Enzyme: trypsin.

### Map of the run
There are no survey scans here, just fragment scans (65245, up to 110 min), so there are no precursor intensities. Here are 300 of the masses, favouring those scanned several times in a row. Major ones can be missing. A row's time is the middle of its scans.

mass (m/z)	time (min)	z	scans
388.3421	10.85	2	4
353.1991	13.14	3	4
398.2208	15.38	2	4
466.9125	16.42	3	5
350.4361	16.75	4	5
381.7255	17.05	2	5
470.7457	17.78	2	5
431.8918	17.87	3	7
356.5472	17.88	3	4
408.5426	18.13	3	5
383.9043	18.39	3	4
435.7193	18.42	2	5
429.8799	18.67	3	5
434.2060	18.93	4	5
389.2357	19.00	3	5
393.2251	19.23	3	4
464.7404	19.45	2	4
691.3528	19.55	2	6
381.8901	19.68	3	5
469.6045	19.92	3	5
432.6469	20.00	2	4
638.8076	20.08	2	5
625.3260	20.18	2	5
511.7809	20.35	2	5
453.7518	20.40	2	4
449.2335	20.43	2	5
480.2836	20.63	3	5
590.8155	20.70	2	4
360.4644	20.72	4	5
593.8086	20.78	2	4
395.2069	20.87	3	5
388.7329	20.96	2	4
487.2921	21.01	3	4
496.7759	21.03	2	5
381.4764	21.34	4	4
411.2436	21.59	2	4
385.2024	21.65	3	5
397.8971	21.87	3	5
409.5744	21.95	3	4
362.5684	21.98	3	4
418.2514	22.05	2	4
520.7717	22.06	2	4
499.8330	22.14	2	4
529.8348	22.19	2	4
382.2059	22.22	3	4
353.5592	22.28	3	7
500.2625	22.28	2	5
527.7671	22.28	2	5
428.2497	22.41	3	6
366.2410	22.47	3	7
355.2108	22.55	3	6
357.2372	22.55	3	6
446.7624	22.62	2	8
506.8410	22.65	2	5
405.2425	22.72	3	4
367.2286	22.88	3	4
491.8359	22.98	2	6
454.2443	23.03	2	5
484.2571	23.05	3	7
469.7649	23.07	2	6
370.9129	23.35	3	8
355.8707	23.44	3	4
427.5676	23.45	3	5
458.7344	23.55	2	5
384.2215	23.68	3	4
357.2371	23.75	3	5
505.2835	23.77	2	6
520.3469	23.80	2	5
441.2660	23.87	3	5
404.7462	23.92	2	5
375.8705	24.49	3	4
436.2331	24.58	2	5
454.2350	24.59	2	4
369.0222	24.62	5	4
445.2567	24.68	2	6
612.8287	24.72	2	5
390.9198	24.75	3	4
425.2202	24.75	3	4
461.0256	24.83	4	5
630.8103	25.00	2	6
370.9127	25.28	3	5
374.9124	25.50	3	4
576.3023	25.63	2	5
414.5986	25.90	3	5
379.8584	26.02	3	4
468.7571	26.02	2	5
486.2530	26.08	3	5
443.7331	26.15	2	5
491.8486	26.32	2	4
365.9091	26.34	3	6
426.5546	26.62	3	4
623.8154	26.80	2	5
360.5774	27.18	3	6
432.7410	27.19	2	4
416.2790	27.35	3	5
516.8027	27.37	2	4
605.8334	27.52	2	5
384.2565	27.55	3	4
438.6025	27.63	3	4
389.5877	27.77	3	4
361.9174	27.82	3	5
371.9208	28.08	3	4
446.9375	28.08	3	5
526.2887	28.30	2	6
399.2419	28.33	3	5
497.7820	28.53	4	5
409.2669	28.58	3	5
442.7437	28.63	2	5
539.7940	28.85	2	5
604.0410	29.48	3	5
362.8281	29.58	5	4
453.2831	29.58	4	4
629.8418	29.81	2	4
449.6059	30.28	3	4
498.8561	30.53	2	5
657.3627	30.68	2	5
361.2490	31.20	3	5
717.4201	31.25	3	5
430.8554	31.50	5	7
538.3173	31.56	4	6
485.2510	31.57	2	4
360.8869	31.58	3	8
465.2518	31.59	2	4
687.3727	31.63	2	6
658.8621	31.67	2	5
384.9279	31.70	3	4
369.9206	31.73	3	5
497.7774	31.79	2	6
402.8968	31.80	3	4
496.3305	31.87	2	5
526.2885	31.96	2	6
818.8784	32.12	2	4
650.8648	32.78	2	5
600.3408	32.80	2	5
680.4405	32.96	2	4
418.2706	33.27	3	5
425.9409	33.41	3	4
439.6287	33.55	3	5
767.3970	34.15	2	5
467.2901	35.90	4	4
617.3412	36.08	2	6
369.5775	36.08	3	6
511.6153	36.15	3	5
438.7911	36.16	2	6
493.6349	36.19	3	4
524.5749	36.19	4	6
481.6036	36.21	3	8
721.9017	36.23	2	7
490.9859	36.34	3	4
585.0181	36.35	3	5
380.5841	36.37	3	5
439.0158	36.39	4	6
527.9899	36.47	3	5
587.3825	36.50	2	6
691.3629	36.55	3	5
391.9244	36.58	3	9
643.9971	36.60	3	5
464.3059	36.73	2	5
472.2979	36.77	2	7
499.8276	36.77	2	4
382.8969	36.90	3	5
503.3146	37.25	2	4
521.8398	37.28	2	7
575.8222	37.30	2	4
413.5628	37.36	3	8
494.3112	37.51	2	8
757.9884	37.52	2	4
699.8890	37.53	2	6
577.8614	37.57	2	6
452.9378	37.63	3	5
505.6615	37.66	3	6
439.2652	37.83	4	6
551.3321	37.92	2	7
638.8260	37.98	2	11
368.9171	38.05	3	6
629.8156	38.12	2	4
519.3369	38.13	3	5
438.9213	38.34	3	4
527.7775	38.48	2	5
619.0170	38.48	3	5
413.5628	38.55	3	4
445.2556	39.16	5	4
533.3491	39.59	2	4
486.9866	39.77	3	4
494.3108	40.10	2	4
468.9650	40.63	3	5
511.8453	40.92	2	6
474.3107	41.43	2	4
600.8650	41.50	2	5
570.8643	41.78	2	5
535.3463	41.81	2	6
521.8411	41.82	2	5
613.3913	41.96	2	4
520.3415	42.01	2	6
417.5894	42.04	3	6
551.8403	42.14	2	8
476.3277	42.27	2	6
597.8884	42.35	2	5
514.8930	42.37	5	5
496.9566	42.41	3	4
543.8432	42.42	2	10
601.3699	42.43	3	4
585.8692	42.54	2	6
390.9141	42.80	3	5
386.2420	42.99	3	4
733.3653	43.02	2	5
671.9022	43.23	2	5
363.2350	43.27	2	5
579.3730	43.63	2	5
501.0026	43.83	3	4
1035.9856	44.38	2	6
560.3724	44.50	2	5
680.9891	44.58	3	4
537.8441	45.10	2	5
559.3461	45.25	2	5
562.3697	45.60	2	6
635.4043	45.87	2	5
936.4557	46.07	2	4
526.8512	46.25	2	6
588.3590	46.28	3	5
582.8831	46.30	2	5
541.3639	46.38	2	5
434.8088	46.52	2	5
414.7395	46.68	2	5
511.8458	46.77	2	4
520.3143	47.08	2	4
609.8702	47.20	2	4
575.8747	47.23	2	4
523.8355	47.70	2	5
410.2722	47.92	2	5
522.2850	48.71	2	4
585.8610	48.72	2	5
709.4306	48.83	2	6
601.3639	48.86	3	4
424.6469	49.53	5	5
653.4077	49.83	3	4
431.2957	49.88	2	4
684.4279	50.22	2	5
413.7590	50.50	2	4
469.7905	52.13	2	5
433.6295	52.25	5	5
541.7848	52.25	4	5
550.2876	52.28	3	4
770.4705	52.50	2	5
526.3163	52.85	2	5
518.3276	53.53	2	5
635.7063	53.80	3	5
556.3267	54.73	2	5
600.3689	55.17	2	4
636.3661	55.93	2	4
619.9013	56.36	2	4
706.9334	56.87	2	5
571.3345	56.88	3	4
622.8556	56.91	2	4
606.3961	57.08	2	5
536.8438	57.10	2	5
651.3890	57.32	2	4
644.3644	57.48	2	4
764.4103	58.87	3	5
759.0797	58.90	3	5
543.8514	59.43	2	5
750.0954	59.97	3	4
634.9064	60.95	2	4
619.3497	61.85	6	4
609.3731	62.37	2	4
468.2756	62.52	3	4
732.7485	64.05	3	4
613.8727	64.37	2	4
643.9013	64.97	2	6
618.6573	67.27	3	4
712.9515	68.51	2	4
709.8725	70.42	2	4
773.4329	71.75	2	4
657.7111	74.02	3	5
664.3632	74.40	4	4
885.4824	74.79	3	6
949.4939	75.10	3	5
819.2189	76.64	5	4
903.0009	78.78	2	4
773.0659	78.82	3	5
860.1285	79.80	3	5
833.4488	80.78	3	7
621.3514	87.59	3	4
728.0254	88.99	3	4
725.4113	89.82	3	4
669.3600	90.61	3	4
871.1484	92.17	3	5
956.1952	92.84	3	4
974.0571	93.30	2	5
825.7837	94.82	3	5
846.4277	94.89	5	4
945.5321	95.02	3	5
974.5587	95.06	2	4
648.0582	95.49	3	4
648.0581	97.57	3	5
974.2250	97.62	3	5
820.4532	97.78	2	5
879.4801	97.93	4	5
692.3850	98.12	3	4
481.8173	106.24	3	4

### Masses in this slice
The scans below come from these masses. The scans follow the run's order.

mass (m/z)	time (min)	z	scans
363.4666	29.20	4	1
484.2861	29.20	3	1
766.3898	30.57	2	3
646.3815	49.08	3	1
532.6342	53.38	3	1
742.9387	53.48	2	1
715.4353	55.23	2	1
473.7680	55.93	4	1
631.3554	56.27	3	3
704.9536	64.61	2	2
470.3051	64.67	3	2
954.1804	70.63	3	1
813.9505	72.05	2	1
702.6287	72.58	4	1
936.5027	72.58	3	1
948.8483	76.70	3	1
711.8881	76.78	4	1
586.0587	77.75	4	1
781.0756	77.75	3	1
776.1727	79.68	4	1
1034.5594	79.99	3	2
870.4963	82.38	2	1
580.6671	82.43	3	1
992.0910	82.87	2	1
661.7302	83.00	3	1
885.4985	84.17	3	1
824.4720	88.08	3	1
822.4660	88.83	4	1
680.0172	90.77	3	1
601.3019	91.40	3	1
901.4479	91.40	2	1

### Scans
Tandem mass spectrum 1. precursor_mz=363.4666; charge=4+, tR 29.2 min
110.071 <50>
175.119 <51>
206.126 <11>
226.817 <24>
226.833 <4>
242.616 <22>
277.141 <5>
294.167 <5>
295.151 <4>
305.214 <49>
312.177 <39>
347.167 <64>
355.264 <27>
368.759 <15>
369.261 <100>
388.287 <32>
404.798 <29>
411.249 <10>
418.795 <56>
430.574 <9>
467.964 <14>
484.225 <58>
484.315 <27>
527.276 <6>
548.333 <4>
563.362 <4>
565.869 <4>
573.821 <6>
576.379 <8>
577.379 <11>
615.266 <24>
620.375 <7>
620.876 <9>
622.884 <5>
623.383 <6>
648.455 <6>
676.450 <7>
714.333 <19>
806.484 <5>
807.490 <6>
Peptide: [TMTpro]-K[TMTpro]VMHGDR, 0.99
Ion assignments: y(1) at 175.12, y(3) at 347.17, y(4) at 484.23, y(4) 2+ at 242.62, y(5) at 615.27, y(6) at 714.33, b(1) 2+ at 369.26, b(2) 2+ at 418.80, b(3) 2+ at 484.32, immonium H at 110.07, whole tag at 305.21

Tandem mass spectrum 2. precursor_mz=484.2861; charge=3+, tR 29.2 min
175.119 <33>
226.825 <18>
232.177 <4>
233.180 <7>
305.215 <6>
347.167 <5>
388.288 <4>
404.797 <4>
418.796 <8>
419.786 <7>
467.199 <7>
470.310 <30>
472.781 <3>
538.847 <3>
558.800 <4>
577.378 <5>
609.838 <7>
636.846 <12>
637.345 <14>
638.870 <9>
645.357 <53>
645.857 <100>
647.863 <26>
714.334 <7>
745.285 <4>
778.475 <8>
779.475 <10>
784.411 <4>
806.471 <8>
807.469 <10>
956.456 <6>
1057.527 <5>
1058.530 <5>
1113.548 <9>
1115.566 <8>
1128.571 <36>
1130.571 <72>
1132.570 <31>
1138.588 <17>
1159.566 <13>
Same neutral mass as scan 1, in a different charge state and at about the same time. The peaks in common include that scan's b(2) 2+, y(1), y(3) and y(6).
Peptide: [TMTpro]-K[TMTpro]VMHGDR, 0.90
Ion assignments: y(1) at 175.12, y(3) at 347.17, y(6) at 714.33, b(2) 2+ at 418.80, b(6) 2+ at 638.87, y(4)-NH3 at 467.20, whole tag at 305.22

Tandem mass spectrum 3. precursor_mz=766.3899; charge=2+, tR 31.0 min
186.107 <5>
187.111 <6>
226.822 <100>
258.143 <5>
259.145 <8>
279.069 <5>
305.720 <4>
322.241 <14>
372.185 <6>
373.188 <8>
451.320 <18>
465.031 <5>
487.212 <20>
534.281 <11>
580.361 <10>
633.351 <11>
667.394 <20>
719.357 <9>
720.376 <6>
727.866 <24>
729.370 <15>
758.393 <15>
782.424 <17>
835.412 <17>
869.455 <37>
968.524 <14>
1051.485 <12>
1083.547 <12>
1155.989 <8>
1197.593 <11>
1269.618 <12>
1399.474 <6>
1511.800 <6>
Peptide: no reliable match

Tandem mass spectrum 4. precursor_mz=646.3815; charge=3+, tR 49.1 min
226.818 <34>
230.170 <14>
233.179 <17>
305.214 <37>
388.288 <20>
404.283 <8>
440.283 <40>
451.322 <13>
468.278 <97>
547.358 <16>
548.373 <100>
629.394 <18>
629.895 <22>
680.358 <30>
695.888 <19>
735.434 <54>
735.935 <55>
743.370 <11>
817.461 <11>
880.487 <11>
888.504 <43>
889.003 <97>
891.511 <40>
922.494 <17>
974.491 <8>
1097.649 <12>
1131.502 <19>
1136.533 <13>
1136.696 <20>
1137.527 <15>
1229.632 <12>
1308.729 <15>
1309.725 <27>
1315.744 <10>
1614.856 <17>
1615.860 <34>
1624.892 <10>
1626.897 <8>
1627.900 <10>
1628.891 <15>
Peptide: [TMTpro]-YPDYNK[TMTpro]PK[TMTpro], 0.99
Ion assignments: y(1) at 451.32, y(2) at 548.37, y(5) 2+ at 629.39, y(7) 2+ at 735.43, b(1) at 468.28, b(3) at 680.36, a(1) at 440.28, int. PDYNK[TMTpro] at 922.49, whole tag at 305.21, y(5) 2+ isotope at 629.90, y(7) 2+ isotope at 735.94

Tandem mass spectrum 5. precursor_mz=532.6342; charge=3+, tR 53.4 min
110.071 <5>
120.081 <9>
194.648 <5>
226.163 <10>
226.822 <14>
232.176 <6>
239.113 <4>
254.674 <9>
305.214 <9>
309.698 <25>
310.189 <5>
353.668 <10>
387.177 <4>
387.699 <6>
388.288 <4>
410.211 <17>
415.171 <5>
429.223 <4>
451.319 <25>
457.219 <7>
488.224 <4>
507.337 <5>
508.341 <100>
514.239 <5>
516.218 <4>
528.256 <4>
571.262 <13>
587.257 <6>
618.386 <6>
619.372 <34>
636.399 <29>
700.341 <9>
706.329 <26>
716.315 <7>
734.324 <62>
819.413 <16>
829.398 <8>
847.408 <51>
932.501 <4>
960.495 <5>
Peptide: FATHGGYLLQGK[TMTpro], 0.99
Ion assignments: y(1) at 451.32, y(1) 2+ at 226.16, y(2) at 508.34, y(2) 2+ at 254.67, y(3) at 636.40, b(4) at 457.22, b(5) at 514.24, b(6) at 571.26, b(7) at 734.32, b(8) at 847.41, b(9) at 960.50, y(3)-H2O at 618.39, y(3)-NH3 at 619.37, y(3)-NH3 2+ at 310.19, b(7)-H2O at 716.32, b(8)-H2O at 829.40, a(4) at 429.22, a(7) at 706.33, a(8) at 819.41, a(9) at 932.50, int. TH at 239.11, int. HGGY at 415.17, immonium H at 110.07, immonium F at 120.08, whole tag at 305.21

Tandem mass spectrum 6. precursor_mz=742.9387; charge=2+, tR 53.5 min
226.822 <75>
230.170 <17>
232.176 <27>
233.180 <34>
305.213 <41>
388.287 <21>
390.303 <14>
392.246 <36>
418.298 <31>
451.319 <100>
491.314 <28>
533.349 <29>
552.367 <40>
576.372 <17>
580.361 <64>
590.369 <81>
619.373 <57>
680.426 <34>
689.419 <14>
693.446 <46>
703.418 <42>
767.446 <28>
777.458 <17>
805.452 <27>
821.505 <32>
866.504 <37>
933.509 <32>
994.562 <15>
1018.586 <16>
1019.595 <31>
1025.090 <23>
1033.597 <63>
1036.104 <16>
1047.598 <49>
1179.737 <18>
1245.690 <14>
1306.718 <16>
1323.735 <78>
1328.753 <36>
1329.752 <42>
Peptide: [TMTpro]-SVQWQTK[TMTpro], 0.99
Ion assignments: y(1) at 451.32, y(2) at 552.37, y(3) at 680.43, y(4) at 866.50, y(5) at 994.56, b(1) at 392.25, b(2) at 491.31, b(3) at 619.37, b(4) at 805.45, b(5) at 933.51, a(4) at 777.46, whole tag at 305.21
Another precursor seems to contribute: [TMTpro]-LK[TMTpro]TNNPEQLEK[TMTpro]/3 at m/z 742.78, with y(2) at 580.36, y(3) at 693.45, y(4) at 821.51, y(6) at 1047.60, b(5) at 1179.74

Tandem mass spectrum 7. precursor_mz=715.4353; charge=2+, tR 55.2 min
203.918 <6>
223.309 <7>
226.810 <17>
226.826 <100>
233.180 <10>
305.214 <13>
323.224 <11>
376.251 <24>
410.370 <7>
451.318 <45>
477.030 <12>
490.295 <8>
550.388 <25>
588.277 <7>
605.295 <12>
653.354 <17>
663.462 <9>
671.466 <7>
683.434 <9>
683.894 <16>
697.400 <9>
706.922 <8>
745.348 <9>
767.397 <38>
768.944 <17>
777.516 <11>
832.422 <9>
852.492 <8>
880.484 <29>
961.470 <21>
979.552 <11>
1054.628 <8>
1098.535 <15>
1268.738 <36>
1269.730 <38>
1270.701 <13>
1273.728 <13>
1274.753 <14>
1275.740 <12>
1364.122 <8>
Peptide: [TMTpro]-ANYNIVK[TMTpro], 0.99
Ion assignments: y(1) at 451.32, y(2) at 550.39, y(4) at 777.52, y(6) at 1054.63, b(1) at 376.25, b(2) at 490.30, b(3) at 653.35, b(4) at 767.40, b(5) at 880.48, b(6) at 979.55, a(5) at 852.49, precursor-NH3 2+ at 706.92, whole tag at 305.21

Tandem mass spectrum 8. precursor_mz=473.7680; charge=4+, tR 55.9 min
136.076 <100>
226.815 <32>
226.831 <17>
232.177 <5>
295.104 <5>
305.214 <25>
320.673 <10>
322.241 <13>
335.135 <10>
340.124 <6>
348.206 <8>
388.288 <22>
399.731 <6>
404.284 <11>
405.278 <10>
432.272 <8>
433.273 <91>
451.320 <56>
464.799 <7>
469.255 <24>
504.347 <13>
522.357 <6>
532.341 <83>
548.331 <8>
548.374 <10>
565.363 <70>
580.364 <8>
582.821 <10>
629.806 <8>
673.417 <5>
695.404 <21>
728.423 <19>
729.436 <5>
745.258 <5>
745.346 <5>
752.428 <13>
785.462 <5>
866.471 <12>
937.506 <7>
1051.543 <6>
Peptide: [TMTpro]-QVYGNANLYNK[TMTpro], 0.99
Ion assignments: y(1) at 451.32, y(2) at 565.36, y(3) at 728.42, b(1) at 433.27, b(2) at 532.34, b(3) at 695.40, b(4) at 752.43, b(5) at 866.47, b(6) at 937.51, b(7) at 1051.54, y(2)-NH3 at 548.33, a(1) at 405.28, a(2) at 504.35, int. YGN at 335.14, immonium Y at 136.08, whole tag at 305.21

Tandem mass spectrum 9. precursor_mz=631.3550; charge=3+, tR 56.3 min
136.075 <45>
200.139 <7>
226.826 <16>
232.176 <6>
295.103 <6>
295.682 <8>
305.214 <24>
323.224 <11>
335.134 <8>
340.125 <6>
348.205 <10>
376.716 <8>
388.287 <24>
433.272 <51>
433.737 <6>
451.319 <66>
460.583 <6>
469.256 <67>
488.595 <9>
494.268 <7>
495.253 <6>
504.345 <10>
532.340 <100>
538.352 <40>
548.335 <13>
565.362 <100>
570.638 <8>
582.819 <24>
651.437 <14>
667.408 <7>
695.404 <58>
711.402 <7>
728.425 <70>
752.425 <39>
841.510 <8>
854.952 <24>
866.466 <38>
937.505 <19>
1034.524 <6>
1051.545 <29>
The same neutral mass as scan 8, at another charge and at about the same time. Recurring here: scan 8's b(3), b(4), b(5), b(6), b(7), y(1), y(2) and y(3).
Peptide: [TMTpro]-QVYGNANLYNK[TMTpro], 0.99
Ion assignments: y(1) at 451.32, y(2) at 565.36, y(3) at 728.43, y(4) at 841.51, b(1) at 433.27, b(2) at 532.34, b(3) at 695.40, b(4) at 752.43, b(5) at 866.47, b(6) at 937.51, b(7) at 1051.55, y(2)-NH3 at 548.34, y(3)-NH3 at 711.40, b(7)-NH3 at 1034.52, a(2) at 504.35, a(3) at 667.41, int. YGN at 335.13, immonium Y at 136.08, whole tag at 305.21

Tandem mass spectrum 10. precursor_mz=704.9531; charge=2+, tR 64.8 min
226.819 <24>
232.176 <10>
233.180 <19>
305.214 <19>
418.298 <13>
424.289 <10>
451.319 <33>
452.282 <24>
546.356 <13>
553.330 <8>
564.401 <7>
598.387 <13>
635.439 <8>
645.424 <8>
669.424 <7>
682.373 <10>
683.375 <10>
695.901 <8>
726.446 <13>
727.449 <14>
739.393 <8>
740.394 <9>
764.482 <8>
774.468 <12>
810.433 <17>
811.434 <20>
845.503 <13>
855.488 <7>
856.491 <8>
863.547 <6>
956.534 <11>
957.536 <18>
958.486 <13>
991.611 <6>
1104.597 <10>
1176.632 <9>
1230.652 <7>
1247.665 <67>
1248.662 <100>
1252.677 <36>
Peptide: [TMTpro]-LQVEAIK[TMTpro], 0.99
Ion assignments: y(1) at 451.32, y(2) at 564.40, y(3) at 635.44, y(4) at 764.48, y(5) at 863.55, y(6) at 991.61, b(1) at 418.30, b(2) at 546.36, b(3) at 645.42, b(4) at 774.47, b(5) at 845.50, whole tag at 305.21
Another precursor seems to contribute: [TMTpro]-FTEGAFK[TMTpro]/2 at m/z 704.41, with b(2) at 553.33, y(2) at 598.39, y(3) at 669.42, b(3) at 682.37, y(4) at 726.45, b(4) at 739.39, b(5) at 810.43, y(5) at 855.49, y(6) at 956.53

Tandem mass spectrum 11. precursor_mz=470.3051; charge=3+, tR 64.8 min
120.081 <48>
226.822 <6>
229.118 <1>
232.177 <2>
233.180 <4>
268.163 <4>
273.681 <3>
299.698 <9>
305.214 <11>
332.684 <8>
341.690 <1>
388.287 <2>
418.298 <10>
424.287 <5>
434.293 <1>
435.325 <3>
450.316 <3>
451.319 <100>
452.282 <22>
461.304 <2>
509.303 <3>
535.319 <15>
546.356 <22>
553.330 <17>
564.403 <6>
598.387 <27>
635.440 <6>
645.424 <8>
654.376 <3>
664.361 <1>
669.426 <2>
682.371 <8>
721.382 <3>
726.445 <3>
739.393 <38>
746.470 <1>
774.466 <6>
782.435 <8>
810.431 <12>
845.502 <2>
The same neutral mass as scan 10, in a different charge state and at about the same time. Recurring here: scan 10's b(1), b(2), b(3), b(4), b(5), y(1), y(2) and y(3).
Peptide: [TMTpro]-LQVEAIK[TMTpro], 0.99
Ion assignments: y(1) at 451.32, y(2) at 564.40, y(3) at 635.44, b(1) at 418.30, b(2) at 546.36, b(3) at 645.42, b(4) at 774.47, b(5) at 845.50, y(1)-NH3 at 434.29, y(4)-H2O at 746.47, whole tag at 305.21
Another precursor seems to contribute: [TMTpro]-FTEGAFK[TMTpro]/3 at m/z 469.94, with b(2) at 553.33, y(2) at 598.39, y(3) at 669.43, b(3) at 682.37, y(4) at 726.45, b(4) at 739.39, b(5) at 810.43

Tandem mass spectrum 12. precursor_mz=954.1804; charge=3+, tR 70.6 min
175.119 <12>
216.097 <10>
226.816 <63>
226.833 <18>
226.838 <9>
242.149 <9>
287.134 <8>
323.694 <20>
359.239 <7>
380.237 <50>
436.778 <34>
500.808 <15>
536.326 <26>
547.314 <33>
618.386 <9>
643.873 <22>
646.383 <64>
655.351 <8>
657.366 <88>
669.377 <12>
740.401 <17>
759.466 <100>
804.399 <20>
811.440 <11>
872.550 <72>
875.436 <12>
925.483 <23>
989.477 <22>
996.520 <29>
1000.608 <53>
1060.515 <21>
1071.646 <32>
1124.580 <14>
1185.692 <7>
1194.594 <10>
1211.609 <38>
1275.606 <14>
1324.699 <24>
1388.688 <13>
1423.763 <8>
Peptide: [TMTpro]-NQVLLQANTSVLSQANAM[Oxidation]PNSALR, 0.99
Ion assignments: y(1) at 175.12, y(3) at 359.24, y(6) at 657.37, y(7) at 804.40, y(8) at 875.44, y(9) at 989.48, y(10) at 1060.52, y(12) at 1275.61, y(13) at 1388.69, b(2) at 547.31, b(3) at 646.38, b(4) at 759.47, b(5) at 872.55, b(6) at 1000.61, b(7) at 1071.65, b(8) at 1185.69, y(7)-CH4SO at 740.40, y(8)-CH4SO at 811.44, y(9)-CH4SO at 925.48, y(10)-CH4SO at 996.52, y(11)-CH4SO at 1124.58, y(12)-CH4SO at 1211.61, y(13)-CH4SO at 1324.70, y(14)-CH4SO at 1423.76, a(3) at 618.39, int. NT at 216.10, int. LQ at 242.15, int. ANT at 287.13

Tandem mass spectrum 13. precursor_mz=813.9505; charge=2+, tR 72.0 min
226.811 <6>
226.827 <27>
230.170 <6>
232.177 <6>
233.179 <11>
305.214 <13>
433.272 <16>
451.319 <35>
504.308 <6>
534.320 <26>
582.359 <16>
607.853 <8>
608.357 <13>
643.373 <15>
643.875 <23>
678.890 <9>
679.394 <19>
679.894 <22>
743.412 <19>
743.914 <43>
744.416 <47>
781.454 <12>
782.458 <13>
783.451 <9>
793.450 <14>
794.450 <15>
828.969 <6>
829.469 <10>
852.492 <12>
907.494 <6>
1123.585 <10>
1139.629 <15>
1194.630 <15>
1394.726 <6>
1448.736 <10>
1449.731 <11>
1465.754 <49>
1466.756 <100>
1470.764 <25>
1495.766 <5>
Peptide: [TMTpro]-QAGMSFSQLVVR, 0.60 / other, 0.40
Ion assignments: y(10) at 1123.59, y(11) at 1194.63, b(1) at 433.27, b(2) at 504.31, whole tag at 305.21

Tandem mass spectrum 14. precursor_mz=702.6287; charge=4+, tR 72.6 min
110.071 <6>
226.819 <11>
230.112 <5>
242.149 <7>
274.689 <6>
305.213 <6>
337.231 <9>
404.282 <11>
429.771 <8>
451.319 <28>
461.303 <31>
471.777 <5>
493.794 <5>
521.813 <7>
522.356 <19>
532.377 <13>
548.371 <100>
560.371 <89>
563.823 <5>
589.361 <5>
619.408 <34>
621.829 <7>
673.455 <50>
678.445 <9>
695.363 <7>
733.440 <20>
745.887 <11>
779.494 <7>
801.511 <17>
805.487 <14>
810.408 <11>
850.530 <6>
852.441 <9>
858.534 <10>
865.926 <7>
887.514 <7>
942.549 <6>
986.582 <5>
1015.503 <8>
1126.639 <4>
Peptide: [TMTpro]-VGVLQGTTQETFGNEHWAPK[TMTpro], 0.99
Ion assignments: y(1) at 451.32, y(2) at 548.37, y(2) 2+ at 274.69, y(3) at 619.41, y(4) at 805.49, y(5) at 942.55, y(5) 2+ at 471.78, y(8) 2+ at 621.83, y(9) 2+ at 695.36, y(10) 2+ at 745.89, y(11) 2+ at 810.41, b(1) at 404.28, b(2) at 461.30, b(3) at 560.37, b(4) at 673.46, b(5) at 801.51, b(6) at 858.53, y(12)-NH3 2+ at 865.93, a(3) at 532.38, int. TQ at 230.11, int. LQ at 242.15, immonium H at 110.07, whole tag at 305.21
Another precursor seems to contribute: [TMTpro]-LVSEPGVGTIATGVAK[TMTpro]/3 at m/z 703.09, with y(2) at 522.36, y(4) at 678.45, b(4) at 733.44, y(5) at 779.49, y(6) at 850.53, b(6) at 887.51, b(7) at 986.58

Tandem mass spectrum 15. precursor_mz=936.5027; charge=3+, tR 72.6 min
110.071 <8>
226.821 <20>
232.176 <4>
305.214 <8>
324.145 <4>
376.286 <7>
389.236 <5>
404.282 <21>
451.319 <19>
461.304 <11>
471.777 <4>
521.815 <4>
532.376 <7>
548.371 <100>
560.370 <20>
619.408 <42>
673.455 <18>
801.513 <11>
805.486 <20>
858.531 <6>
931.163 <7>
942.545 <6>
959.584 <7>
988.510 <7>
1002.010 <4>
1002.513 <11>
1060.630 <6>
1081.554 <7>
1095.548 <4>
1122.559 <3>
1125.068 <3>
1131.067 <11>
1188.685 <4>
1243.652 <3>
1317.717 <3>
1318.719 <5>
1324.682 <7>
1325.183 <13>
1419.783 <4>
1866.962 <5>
The same neutral mass as scan 14, at another charge and at about the same time. Shared peaks include that scan's b(5), b(6), y(1), y(2), y(3), y(4), y(5) and y(5) 2+.
Peptide: [TMTpro]-VGVLQGTTQETFGNEHWAPK[TMTpro], 0.99
Ion assignments: y(1) at 451.32, y(2) at 548.37, y(3) at 619.41, y(4) at 805.49, y(5) at 942.55, y(5) 2+ at 471.78, b(1) at 404.28, b(2) at 461.30, b(3) at 560.37, b(4) at 673.46, b(5) at 801.51, b(6) at 858.53, b(7) at 959.58, b(8) at 1060.63, b(9) at 1188.69, b(16) 2+ at 1002.01, a(1) at 376.29, a(3) at 532.38, int. HW at 324.15, immonium H at 110.07, whole tag at 305.21

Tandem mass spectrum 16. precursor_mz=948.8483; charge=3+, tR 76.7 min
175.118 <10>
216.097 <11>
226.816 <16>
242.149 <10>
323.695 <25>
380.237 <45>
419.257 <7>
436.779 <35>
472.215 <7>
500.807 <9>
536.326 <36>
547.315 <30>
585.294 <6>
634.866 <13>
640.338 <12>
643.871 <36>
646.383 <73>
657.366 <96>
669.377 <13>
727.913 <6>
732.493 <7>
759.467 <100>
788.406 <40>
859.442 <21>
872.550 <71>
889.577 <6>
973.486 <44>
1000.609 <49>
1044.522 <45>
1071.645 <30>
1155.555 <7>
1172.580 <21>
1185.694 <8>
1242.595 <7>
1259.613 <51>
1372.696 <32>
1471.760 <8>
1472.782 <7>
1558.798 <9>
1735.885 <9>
Against scan 12, the neutral mass is about 16.00 Da lighter. The peaks in common include that scan's b(3), b(4), b(5), b(6), b(7), b(8), y(1) and y(6). Shifted by that mass: that scan's y(7) to 788.41, y(8) to 859.44, y(9) to 973.49, y(10) to 1044.52, y(12) to 1259.61.
Peptide: [TMTpro]-NQVLLQANTSVLSQANAMPNSALR, 0.99
Ion assignments: y(1) at 175.12, y(6) at 657.37, y(7) at 788.41, y(8) at 859.44, y(9) at 973.49, y(10) at 1044.52, y(11) at 1172.58, y(12) at 1259.61, y(13) at 1372.70, y(14) at 1471.76, y(15) at 1558.80, b(1) at 419.26, b(2) at 547.32, b(3) at 646.38, b(4) at 759.47, b(5) at 872.55, b(6) at 1000.61, b(7) at 1071.65, b(8) at 1185.69, y(6)-NH3 at 640.34, y(11)-NH3 at 1155.56, y(12)-NH3 at 1242.60, int. NT at 216.10, int. LQ at 242.15

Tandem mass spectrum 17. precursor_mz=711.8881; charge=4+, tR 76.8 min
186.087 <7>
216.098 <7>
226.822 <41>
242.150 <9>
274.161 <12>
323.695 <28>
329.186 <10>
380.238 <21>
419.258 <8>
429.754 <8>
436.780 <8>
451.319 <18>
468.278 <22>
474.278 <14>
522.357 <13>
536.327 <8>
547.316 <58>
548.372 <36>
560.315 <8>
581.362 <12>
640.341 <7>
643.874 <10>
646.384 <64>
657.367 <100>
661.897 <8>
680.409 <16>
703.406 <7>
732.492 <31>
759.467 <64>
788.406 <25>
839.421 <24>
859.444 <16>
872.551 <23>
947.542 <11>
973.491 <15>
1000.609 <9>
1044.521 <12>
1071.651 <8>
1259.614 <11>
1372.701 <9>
The same neutral mass as scan 16, at another charge and at about the same time. Recurring here: scan 16's b(7), y(6), y(7), y(8), y(9), y(10), y(12) and y(13).
Peptide: [TMTpro]-NQVLLQANTSVLSQANAMPNSALR, 0.99
Ion assignments: y(5) at 560.32, y(6) at 657.37, y(6) 2+ at 329.19, y(7) at 788.41, y(8) at 859.44, y(9) at 973.49, y(10) at 1044.52, y(12) at 1259.61, y(13) at 1372.70, b(1) at 419.26, b(2) at 547.32, b(3) at 646.38, b(4) at 759.47, b(5) at 872.55, b(6) at 1000.61, b(7) at 1071.65, y(6)-NH3 at 640.34, int. AN at 186.09, int. NT at 216.10, int. LQ at 242.15

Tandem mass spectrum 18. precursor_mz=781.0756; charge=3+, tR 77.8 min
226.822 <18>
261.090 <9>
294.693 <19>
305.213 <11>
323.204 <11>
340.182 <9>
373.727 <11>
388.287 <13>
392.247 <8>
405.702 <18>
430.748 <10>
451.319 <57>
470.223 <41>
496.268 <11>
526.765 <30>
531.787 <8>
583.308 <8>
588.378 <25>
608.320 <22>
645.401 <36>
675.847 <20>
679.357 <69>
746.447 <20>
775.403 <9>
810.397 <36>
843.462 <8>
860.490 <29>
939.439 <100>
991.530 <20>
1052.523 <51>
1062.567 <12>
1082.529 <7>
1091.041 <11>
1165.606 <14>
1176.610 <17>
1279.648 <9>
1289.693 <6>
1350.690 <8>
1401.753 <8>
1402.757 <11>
Peptide: [TMTpro]-SSEAMELLNAMNTGHK[TMTpro], 0.99
Ion assignments: y(1) at 451.32, y(2) at 588.38, y(2) 2+ at 294.69, y(3) at 645.40, y(3) 2+ at 323.20, y(4) at 746.45, y(4) 2+ at 373.73, y(5) at 860.49, y(5) 2+ at 430.75, y(6) at 991.53, y(6) 2+ at 496.27, y(7) at 1062.57, y(7) 2+ at 531.79, y(8) at 1176.61, y(9) at 1289.69, b(1) at 392.25, b(3) at 608.32, b(4) at 679.36, b(5) at 810.40, b(6) at 939.44, b(7) at 1052.52, b(8) at 1165.61, b(9) at 1279.65, b(10) at 1350.69, y(5)-NH3 at 843.46, precursor-NH3 3+ at 775.40, int. ME at 261.09, whole tag at 305.21

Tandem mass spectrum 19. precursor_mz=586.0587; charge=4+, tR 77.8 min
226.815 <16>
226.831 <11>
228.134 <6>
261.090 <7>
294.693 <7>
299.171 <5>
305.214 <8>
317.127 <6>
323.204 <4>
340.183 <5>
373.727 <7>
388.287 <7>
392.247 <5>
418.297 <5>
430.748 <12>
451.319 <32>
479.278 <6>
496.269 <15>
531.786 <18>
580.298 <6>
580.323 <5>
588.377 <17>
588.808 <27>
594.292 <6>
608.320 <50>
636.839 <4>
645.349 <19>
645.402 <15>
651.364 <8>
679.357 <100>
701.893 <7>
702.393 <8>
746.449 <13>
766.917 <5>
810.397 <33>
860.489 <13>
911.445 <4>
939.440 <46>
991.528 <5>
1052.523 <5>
Same neutral mass as scan 18, at another charge and at about the same time. The peaks in common include that scan's y(3) 2+, y(4), y(4) 2+, y(5), y(5) 2+, y(6), y(6) 2+ and y(7) 2+.
Peptide: [TMTpro]-SSEAMELLNAMNTGHK[TMTpro], 0.99
Ion assignments: y(1) at 451.32, y(2) at 588.38, y(2) 2+ at 294.69, y(3) at 645.40, y(3) 2+ at 323.20, y(4) at 746.45, y(4) 2+ at 373.73, y(5) at 860.49, y(5) 2+ at 430.75, y(6) at 991.53, y(6) 2+ at 496.27, y(7) 2+ at 531.79, y(8) 2+ at 588.81, y(9) 2+ at 645.35, y(10) 2+ at 701.89, b(1) at 392.25, b(2) at 479.28, b(3) at 608.32, b(4) at 679.36, b(5) at 810.40, b(6) at 939.44, b(7) at 1052.52, y(8)-NH3 2+ at 580.30, y(9)-NH3 2+ at 636.84, a(3) at 580.32, a(4) at 651.36, a(6) at 911.45, int. LN at 228.13, int. ME at 261.09, int. LNA at 299.17, int. NAM at 317.13, whole tag at 305.21, y(10) 2+ isotope at 702.39

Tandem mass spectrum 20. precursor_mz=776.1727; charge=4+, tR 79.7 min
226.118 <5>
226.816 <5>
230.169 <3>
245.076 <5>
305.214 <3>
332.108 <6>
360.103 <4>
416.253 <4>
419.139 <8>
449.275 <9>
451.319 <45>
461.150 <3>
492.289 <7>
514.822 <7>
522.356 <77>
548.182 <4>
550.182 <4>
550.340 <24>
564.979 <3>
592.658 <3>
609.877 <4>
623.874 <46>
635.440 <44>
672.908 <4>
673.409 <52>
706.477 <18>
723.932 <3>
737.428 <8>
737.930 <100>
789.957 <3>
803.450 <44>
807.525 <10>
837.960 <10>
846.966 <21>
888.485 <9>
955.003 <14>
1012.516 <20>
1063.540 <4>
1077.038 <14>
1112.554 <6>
Peptide: [TMTpro]-SK[TMTpro]GFAFVEMSTDDEAATAIAK[TMTpro], 0.99
Ion assignments: y(1) at 451.32, y(2) at 522.36, y(3) at 635.44, y(4) at 706.48, y(5) at 807.53, b(4) 2+ at 514.82, b(5) 2+ at 550.34, b(6) 2+ at 623.87, b(7) 2+ at 673.41, b(8) 2+ at 737.93, b(9) 2+ at 803.45, b(10) 2+ at 846.97, b(12) 2+ at 955.00, b(13) 2+ at 1012.52, b(14) 2+ at 1077.04, b(15) 2+ at 1112.55, b(10)-H2O 2+ at 837.96, b(11)-H2O 2+ at 888.49, int. DE at 245.08, int. TDD at 332.11, int. DDE at 360.10, int. STDD at 419.14, int. TDDE at 461.15, whole tag at 305.21

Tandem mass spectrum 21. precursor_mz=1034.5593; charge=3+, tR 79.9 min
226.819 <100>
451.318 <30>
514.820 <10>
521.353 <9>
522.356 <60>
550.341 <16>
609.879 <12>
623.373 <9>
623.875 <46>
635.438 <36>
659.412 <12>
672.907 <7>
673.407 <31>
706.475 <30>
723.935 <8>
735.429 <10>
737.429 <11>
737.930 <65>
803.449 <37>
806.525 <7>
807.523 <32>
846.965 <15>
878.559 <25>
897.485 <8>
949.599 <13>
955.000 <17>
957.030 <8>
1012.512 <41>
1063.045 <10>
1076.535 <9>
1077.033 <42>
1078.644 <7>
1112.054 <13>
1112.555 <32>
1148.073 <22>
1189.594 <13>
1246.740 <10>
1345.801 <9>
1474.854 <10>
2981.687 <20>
The same neutral mass as scan 20, in a different charge state and at about the same time. Shared peaks include scan 20's b(13) 2+, b(14) 2+, b(15) 2+, y(1), y(2), y(3), y(4) and y(5).
Peptide: [TMTpro]-SK[TMTpro]GFAFVEMSTDDEAATAIAK[TMTpro], 0.99
Ion assignments: y(1) at 451.32, y(2) at 522.36, y(3) at 635.44, y(4) at 706.48, y(5) at 807.52, y(6) at 878.56, y(7) at 949.60, y(8) at 1078.64, b(4) 2+ at 514.82, b(5) 2+ at 550.34, b(6) at 1246.74, b(6) 2+ at 623.88, b(7) at 1345.80, b(7) 2+ at 673.41, b(8) at 1474.85, b(8) 2+ at 737.93, b(9) 2+ at 803.45, b(10) 2+ at 846.97, b(11) 2+ at 897.49, b(12) 2+ at 955.00, b(13) 2+ at 1012.51, b(14) 2+ at 1077.03, b(15) 2+ at 1112.56, b(16) 2+ at 1148.07, b(17)-H2O 2+ at 1189.59

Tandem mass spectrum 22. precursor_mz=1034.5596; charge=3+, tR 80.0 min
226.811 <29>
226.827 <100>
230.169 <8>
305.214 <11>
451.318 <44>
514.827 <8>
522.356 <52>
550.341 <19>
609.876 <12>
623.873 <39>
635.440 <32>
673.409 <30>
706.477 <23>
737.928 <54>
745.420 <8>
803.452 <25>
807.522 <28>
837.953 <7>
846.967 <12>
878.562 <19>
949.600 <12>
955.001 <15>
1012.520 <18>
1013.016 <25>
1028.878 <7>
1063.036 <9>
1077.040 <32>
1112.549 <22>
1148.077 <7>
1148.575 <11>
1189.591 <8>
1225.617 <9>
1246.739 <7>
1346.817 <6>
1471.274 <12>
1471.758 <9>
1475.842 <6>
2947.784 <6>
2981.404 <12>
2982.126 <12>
Same precursor as scan 21 and at about the same time. The peaks in common include scan 21's b(16) 2+, y(1), y(2), y(3), y(4), y(5), y(6) and y(7).
Peptide: [TMTpro]-SK[TMTpro]GFAFVEMSTDDEAATAIAK[TMTpro], 0.99
Ion assignments: y(1) at 451.32, y(2) at 522.36, y(3) at 635.44, y(4) at 706.48, y(5) at 807.52, y(6) at 878.56, y(7) at 949.60, b(4) 2+ at 514.83, b(5) 2+ at 550.34, b(6) at 1246.74, b(6) 2+ at 623.87, b(7) 2+ at 673.41, b(8) 2+ at 737.93, b(9) 2+ at 803.45, b(10) 2+ at 846.97, b(12) 2+ at 955.00, b(13) 2+ at 1012.52, b(14) 2+ at 1077.04, b(15) 2+ at 1112.55, b(16) 2+ at 1148.08, b(10)-H2O 2+ at 837.95, b(17)-H2O 2+ at 1189.59, b(18)-NH3 2+ at 1225.62, precursor-NH3 3+ at 1028.88, whole tag at 305.21, b(13) 2+ isotope at 1013.02, b(16) 2+ isotope at 1148.58

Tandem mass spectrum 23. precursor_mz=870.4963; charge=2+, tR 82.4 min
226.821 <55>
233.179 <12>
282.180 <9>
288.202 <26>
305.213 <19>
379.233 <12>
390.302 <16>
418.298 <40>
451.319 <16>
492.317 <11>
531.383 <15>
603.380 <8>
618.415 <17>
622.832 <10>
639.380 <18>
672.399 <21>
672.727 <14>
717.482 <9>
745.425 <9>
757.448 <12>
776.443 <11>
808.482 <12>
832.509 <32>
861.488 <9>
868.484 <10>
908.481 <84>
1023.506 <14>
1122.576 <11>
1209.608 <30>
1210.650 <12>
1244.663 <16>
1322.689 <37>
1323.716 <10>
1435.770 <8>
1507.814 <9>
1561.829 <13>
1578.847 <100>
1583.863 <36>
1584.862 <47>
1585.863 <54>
Peptide: [TMTpro]-LLSVDYSQIELR, 0.99
Ion assignments: y(2) at 288.20, y(6) at 745.43, y(7) at 908.48, y(8) at 1023.51, y(9) at 1122.58, y(10) at 1209.61, y(11) at 1322.69, b(1) at 418.30, b(2) at 531.38, b(3) at 618.42, b(4) at 717.48, b(5) at 832.51, b(8) at 1210.65, b(10)-NH3 at 1435.77, a(1) at 390.30, precursor-H2O 2+ at 861.49, whole tag at 305.21

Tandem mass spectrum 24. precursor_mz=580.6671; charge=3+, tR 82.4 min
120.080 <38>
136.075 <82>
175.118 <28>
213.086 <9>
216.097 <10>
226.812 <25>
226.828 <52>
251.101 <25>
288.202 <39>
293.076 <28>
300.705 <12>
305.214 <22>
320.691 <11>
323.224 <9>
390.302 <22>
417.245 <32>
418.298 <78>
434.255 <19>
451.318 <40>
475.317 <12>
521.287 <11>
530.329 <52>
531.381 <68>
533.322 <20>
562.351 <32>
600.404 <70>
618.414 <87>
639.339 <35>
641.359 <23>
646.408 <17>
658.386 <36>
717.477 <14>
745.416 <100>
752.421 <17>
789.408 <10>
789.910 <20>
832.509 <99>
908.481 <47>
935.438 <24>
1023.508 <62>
Same neutral mass as scan 23, at another charge and at about the same time. Shared peaks include scan 23's b(2), b(3), b(4), b(5), y(2), y(6), y(7) and y(8).
Peptide: [TMTpro]-LLSVDYSQIELR, 0.99
Ion assignments: y(1) at 175.12, y(2) at 288.20, y(3) at 417.25, y(4) at 530.33, y(5) at 658.39, y(6) at 745.42, y(7) at 908.48, y(8) at 1023.51, b(1) at 418.30, b(2) at 531.38, b(3) at 618.41, b(4) at 717.48, b(5) at 832.51, y(5)-NH3 at 641.36, y(5)-H2O 2+ at 320.69, b(3)-H2O at 600.40, a(1) at 390.30, int. SQ at 216.10, int. YS at 251.10, immonium Y at 136.08, whole tag at 305.21

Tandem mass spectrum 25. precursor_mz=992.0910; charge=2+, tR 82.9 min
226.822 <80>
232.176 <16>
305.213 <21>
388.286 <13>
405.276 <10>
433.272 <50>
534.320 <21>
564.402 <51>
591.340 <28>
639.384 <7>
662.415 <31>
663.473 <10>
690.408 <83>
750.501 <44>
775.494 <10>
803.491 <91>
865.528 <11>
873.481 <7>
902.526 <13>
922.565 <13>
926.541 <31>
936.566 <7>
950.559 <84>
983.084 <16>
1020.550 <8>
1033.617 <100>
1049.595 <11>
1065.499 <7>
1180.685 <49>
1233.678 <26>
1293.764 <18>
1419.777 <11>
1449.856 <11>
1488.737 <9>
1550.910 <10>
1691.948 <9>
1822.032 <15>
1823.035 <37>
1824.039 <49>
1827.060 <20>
Peptide: [TMTpro]-QTGVIFPADSVK[TMTpro]L, 0.99
Ion assignments: y(2) at 564.40, y(3) at 663.47, y(4) at 750.50, y(5) at 865.53, y(6) at 936.57, y(7) at 1033.62, y(8) at 1180.69, y(9) at 1293.76, y(11) at 1449.86, y(12) at 1550.91, b(1) at 433.27, b(2) at 534.32, b(3) at 591.34, b(4) at 690.41, b(5) at 803.49, b(6) at 950.56, b(9) at 1233.68, b(11) at 1419.78, b(12) 2+ at 926.54, a(1) at 405.28, a(4) at 662.42, a(5) at 775.49, a(6) at 922.57, precursor-H2O 2+ at 983.08, int. PADSVK[TMTpro] at 902.53, whole tag at 305.21

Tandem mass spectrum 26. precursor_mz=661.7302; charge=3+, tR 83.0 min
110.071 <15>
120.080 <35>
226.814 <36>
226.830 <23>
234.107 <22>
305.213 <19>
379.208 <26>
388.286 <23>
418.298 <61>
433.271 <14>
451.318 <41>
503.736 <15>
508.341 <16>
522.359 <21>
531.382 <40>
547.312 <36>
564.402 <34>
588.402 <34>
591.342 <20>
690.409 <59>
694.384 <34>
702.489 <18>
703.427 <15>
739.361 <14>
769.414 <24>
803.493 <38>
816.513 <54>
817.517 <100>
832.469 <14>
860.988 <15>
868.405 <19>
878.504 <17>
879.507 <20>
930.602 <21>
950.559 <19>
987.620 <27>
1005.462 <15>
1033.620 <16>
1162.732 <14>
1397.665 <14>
Same neutral mass as scan 25, at another charge and at about the same time. Shared peaks include scan 25's b(1), b(3), b(4), b(5), b(6), y(2) and y(7).
Peptide: [TMTpro]-QTGVIFPADSVK[TMTpro]L, 0.99
Ion assignments: y(2) at 564.40, y(7) at 1033.62, b(1) at 433.27, b(3) at 591.34, b(4) at 690.41, b(5) at 803.49, b(6) at 950.56, immonium F at 120.08, whole tag at 305.21

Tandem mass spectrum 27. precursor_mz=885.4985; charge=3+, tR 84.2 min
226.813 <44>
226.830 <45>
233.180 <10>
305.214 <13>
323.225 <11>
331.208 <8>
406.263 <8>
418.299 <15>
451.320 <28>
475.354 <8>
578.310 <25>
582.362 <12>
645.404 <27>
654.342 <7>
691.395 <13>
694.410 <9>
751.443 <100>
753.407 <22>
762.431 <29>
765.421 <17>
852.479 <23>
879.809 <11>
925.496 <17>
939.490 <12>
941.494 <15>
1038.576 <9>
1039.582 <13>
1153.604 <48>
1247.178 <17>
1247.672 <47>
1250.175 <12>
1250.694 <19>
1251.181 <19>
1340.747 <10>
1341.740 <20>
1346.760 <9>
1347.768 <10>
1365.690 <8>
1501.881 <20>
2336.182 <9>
Peptide: [TMTpro]-TGDLAYIDPDK[TMTpro]NLWIVGR, 0.99
Ion assignments: y(3) at 331.21, y(8) 2+ at 645.40, y(10) at 1501.88, y(10) 2+ at 751.44, b(1) at 406.26, b(3) at 578.31, b(4) at 691.40, b(5) at 762.43, b(6) at 925.50, b(7) at 1038.58, b(8) at 1153.60, b(10) at 1365.69, y(9)-NH3 2+ at 694.41, whole tag at 305.21
Another precursor seems to contribute: [TMTpro]-ADYVVFNGSVGSLVGDNAMK[TMTpro]/3 at m/z 884.47, with y(1) at 451.32, y(2) at 582.36, b(3) at 654.34, b(4) at 753.41, b(5) at 852.48, y(6) at 939.49

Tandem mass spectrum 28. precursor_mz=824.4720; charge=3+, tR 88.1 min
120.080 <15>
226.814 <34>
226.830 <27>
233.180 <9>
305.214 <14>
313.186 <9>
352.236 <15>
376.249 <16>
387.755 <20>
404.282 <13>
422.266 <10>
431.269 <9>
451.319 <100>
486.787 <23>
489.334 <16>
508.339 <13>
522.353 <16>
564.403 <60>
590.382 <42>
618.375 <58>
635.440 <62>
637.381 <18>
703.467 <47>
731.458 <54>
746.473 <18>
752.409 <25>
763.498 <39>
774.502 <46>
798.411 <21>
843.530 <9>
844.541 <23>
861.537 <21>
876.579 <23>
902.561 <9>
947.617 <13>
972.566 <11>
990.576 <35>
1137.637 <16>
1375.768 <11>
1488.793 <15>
Peptide: [TMTpro]-VSVLASEFSDGQALQALK[TMTpro], 0.99
Ion assignments: y(1) at 451.32, y(2) at 564.40, y(3) at 635.44, y(4) at 763.50, y(5) at 876.58, y(6) at 947.62, b(1) at 404.28, b(3) at 590.38, b(4) at 703.47, b(5) at 774.50, b(6) at 861.54, b(7) at 990.58, b(8) at 1137.64, y(4)-NH3 at 746.47, b(6)-H2O at 843.53, b(7)-H2O at 972.57, int. QAL at 313.19, immonium F at 120.08, whole tag at 305.21

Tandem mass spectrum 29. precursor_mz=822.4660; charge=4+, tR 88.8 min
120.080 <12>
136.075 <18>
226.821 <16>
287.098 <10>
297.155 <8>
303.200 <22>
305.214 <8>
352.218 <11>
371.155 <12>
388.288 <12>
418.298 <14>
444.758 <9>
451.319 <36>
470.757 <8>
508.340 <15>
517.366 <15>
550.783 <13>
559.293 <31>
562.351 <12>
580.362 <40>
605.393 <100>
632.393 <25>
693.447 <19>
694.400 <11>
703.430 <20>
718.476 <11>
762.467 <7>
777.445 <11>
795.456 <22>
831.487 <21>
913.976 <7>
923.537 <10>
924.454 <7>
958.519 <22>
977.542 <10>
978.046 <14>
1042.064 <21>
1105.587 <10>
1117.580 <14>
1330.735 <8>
Peptide: [TMTpro]-FIETYFSESLK[TMTpro]EPALTEIEK[TMTpro], 0.98
Ion assignments: y(1) at 451.32, y(2) at 580.36, y(3) at 693.45, y(5) at 923.54, b(4) at 795.46, b(5) at 958.52, b(6) at 1105.59, b(11) 2+ at 977.54, b(12) 2+ at 1042.06, y(2)-H2O at 562.35, b(4)-H2O at 777.45, int. ESLK[TMTpro] at 762.47, immonium F at 120.08, immonium Y at 136.08, whole tag at 305.21, b(11) 2+ isotope at 978.05

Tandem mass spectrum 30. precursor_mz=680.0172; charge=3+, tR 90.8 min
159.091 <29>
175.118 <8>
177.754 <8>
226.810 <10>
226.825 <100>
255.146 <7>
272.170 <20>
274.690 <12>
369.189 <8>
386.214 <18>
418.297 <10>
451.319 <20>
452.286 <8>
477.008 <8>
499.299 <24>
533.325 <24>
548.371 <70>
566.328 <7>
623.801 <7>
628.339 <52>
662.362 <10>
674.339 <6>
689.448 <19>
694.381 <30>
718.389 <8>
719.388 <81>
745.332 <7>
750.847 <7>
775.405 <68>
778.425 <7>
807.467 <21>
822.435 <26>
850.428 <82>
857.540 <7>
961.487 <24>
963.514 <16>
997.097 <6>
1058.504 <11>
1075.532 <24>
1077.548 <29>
Peptide: [TMTpro]-LDEGMLNWFELNPR, 0.99
Ion assignments: y(1) at 175.12, y(2) at 272.17, y(3) at 386.21, y(4) at 499.30, y(5) at 628.34, y(6) at 775.41, y(7) at 961.49, y(8) at 1075.53, b(1) at 418.30, b(2) at 533.33, b(3) at 662.36, b(4) at 719.39, b(5) at 850.43, b(6) at 963.51, b(7) at 1077.55, y(2)-NH3 at 255.15, y(3)-NH3 at 369.19, y(8)-NH3 at 1058.50, a(5) at 822.44, precursor-NH3 3+ at 674.34, immonium W at 159.09

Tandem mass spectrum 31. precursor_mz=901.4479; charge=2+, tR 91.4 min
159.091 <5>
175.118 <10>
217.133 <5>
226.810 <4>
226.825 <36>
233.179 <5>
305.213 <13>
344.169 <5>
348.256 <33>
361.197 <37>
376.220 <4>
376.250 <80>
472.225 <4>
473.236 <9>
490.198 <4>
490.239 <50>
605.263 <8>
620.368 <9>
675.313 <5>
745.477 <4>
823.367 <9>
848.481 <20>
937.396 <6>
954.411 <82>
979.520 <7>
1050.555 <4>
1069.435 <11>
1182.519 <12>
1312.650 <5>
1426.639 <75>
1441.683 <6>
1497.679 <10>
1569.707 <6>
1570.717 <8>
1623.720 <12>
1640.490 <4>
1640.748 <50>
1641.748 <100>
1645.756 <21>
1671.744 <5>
Peptide: [TMTpro]-APFLDMAFDEWR, 0.99
Ion assignments: y(1) at 175.12, y(2) at 361.20, y(3) at 490.24, y(4) at 605.26, y(6) at 823.37, y(7) at 954.41, y(8) at 1069.44, y(9) at 1182.52, y(11) at 1426.64, b(1) at 376.25, b(3) at 620.37, b(5) at 848.48, b(6) at 979.52, b(7) at 1050.56, b(9) at 1312.65, b(10) at 1441.68, y(2)-NH3 at 344.17, y(3)-H2O at 472.23, a(1) at 348.26, int. PFLD at 473.24, int. PFLDMA at 675.31, immonium W at 159.09, whole tag at 305.21

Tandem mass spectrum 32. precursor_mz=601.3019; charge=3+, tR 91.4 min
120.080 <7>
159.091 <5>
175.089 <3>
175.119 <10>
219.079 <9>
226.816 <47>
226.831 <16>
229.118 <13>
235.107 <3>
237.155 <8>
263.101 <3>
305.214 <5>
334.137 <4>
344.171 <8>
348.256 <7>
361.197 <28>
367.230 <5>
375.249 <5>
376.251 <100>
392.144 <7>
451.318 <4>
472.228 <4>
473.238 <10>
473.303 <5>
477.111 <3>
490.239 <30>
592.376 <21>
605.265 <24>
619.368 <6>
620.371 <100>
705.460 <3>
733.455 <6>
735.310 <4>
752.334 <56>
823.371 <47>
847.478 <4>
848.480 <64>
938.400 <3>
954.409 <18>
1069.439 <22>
Same neutral mass as scan 31, at another charge and at about the same time. Recurring here: scan 31's b(5), y(1), y(2), y(3), y(4), y(6), y(7) and y(8).
Peptide: [TMTpro]-APFLDMAFDEWR, 0.99
Ion assignments: y(1) at 175.12, y(2) at 361.20, y(3) at 490.24, y(4) at 605.27, y(5) at 752.33, y(6) at 823.37, y(7) at 954.41, y(8) at 1069.44, b(1) at 376.25, b(2) at 473.30, b(3) at 620.37, b(4) at 733.46, b(5) at 848.48, y(2)-NH3 at 344.17, y(3)-H2O at 472.23, y(5)-NH3 at 735.31, a(1) at 348.26, a(3) at 592.38, a(4) at 705.46, int. LD at 229.12, int. FD-CO at 235.11, int. FD at 263.10, int. AFD at 334.14, int. FDE at 392.14, int. PFLD at 473.24, immonium F at 120.08, immonium W at 159.09, whole tag at 305.21

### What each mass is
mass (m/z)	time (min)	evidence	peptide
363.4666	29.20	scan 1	[TMTpro]-K[TMTpro]VMHGDR
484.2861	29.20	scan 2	[TMTpro]-K[TMTpro]VMHGDR
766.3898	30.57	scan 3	unlabelled
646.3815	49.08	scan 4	[TMTpro]-YPDYNK[TMTpro]PK[TMTpro]
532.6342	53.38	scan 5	FATHGGYLLQGK[TMTpro]
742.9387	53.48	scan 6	[TMTpro]-SVQWQTK[TMTpro]
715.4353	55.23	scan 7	[TMTpro]-ANYNIVK[TMTpro]
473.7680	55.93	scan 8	[TMTpro]-QVYGNANLYNK[TMTpro]
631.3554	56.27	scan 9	[TMTpro]-QVYGNANLYNK[TMTpro]
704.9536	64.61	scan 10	[TMTpro]-LQVEAIK[TMTpro]
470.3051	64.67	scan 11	[TMTpro]-LQVEAIK[TMTpro]
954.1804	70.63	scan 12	[TMTpro]-NQVLLQANTSVLSQANAM[Oxidation]PNSALR
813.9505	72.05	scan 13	[TMTpro]-QAGMSFSQLVVR (uncertain)
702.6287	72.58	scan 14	[TMTpro]-VGVLQGTTQETFGNEHWAPK[TMTpro]
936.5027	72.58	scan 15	[TMTpro]-VGVLQGTTQETFGNEHWAPK[TMTpro]
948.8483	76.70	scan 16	[TMTpro]-NQVLLQANTSVLSQANAMPNSALR
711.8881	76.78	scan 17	[TMTpro]-NQVLLQANTSVLSQANAMPNSALR
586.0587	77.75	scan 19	[TMTpro]-SSEAMELLNAMNTGHK[TMTpro]
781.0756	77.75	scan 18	[TMTpro]-SSEAMELLNAMNTGHK[TMTpro]
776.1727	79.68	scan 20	[TMTpro]-SK[TMTpro]GFAFVEMSTDDEAATAIAK[TMTpro]
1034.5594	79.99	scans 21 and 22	[TMTpro]-SK[TMTpro]GFAFVEMSTDDEAATAIAK[TMTpro]
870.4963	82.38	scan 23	[TMTpro]-LLSVDYSQIELR
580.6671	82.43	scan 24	[TMTpro]-LLSVDYSQIELR
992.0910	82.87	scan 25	[TMTpro]-QTGVIFPADSVK[TMTpro]L
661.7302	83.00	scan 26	[TMTpro]-QTGVIFPADSVK[TMTpro]L
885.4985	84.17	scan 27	[TMTpro]-TGDLAYIDPDK[TMTpro]NLWIVGR
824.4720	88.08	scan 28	[TMTpro]-VSVLASEFSDGQALQALK[TMTpro]
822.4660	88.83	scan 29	[TMTpro]-FIETYFSESLK[TMTpro]EPALTEIEK[TMTpro]
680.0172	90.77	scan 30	[TMTpro]-LDEGMLNWFELNPR
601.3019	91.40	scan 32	[TMTpro]-APFLDMAFDEWR
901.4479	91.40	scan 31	[TMTpro]-APFLDMAFDEWR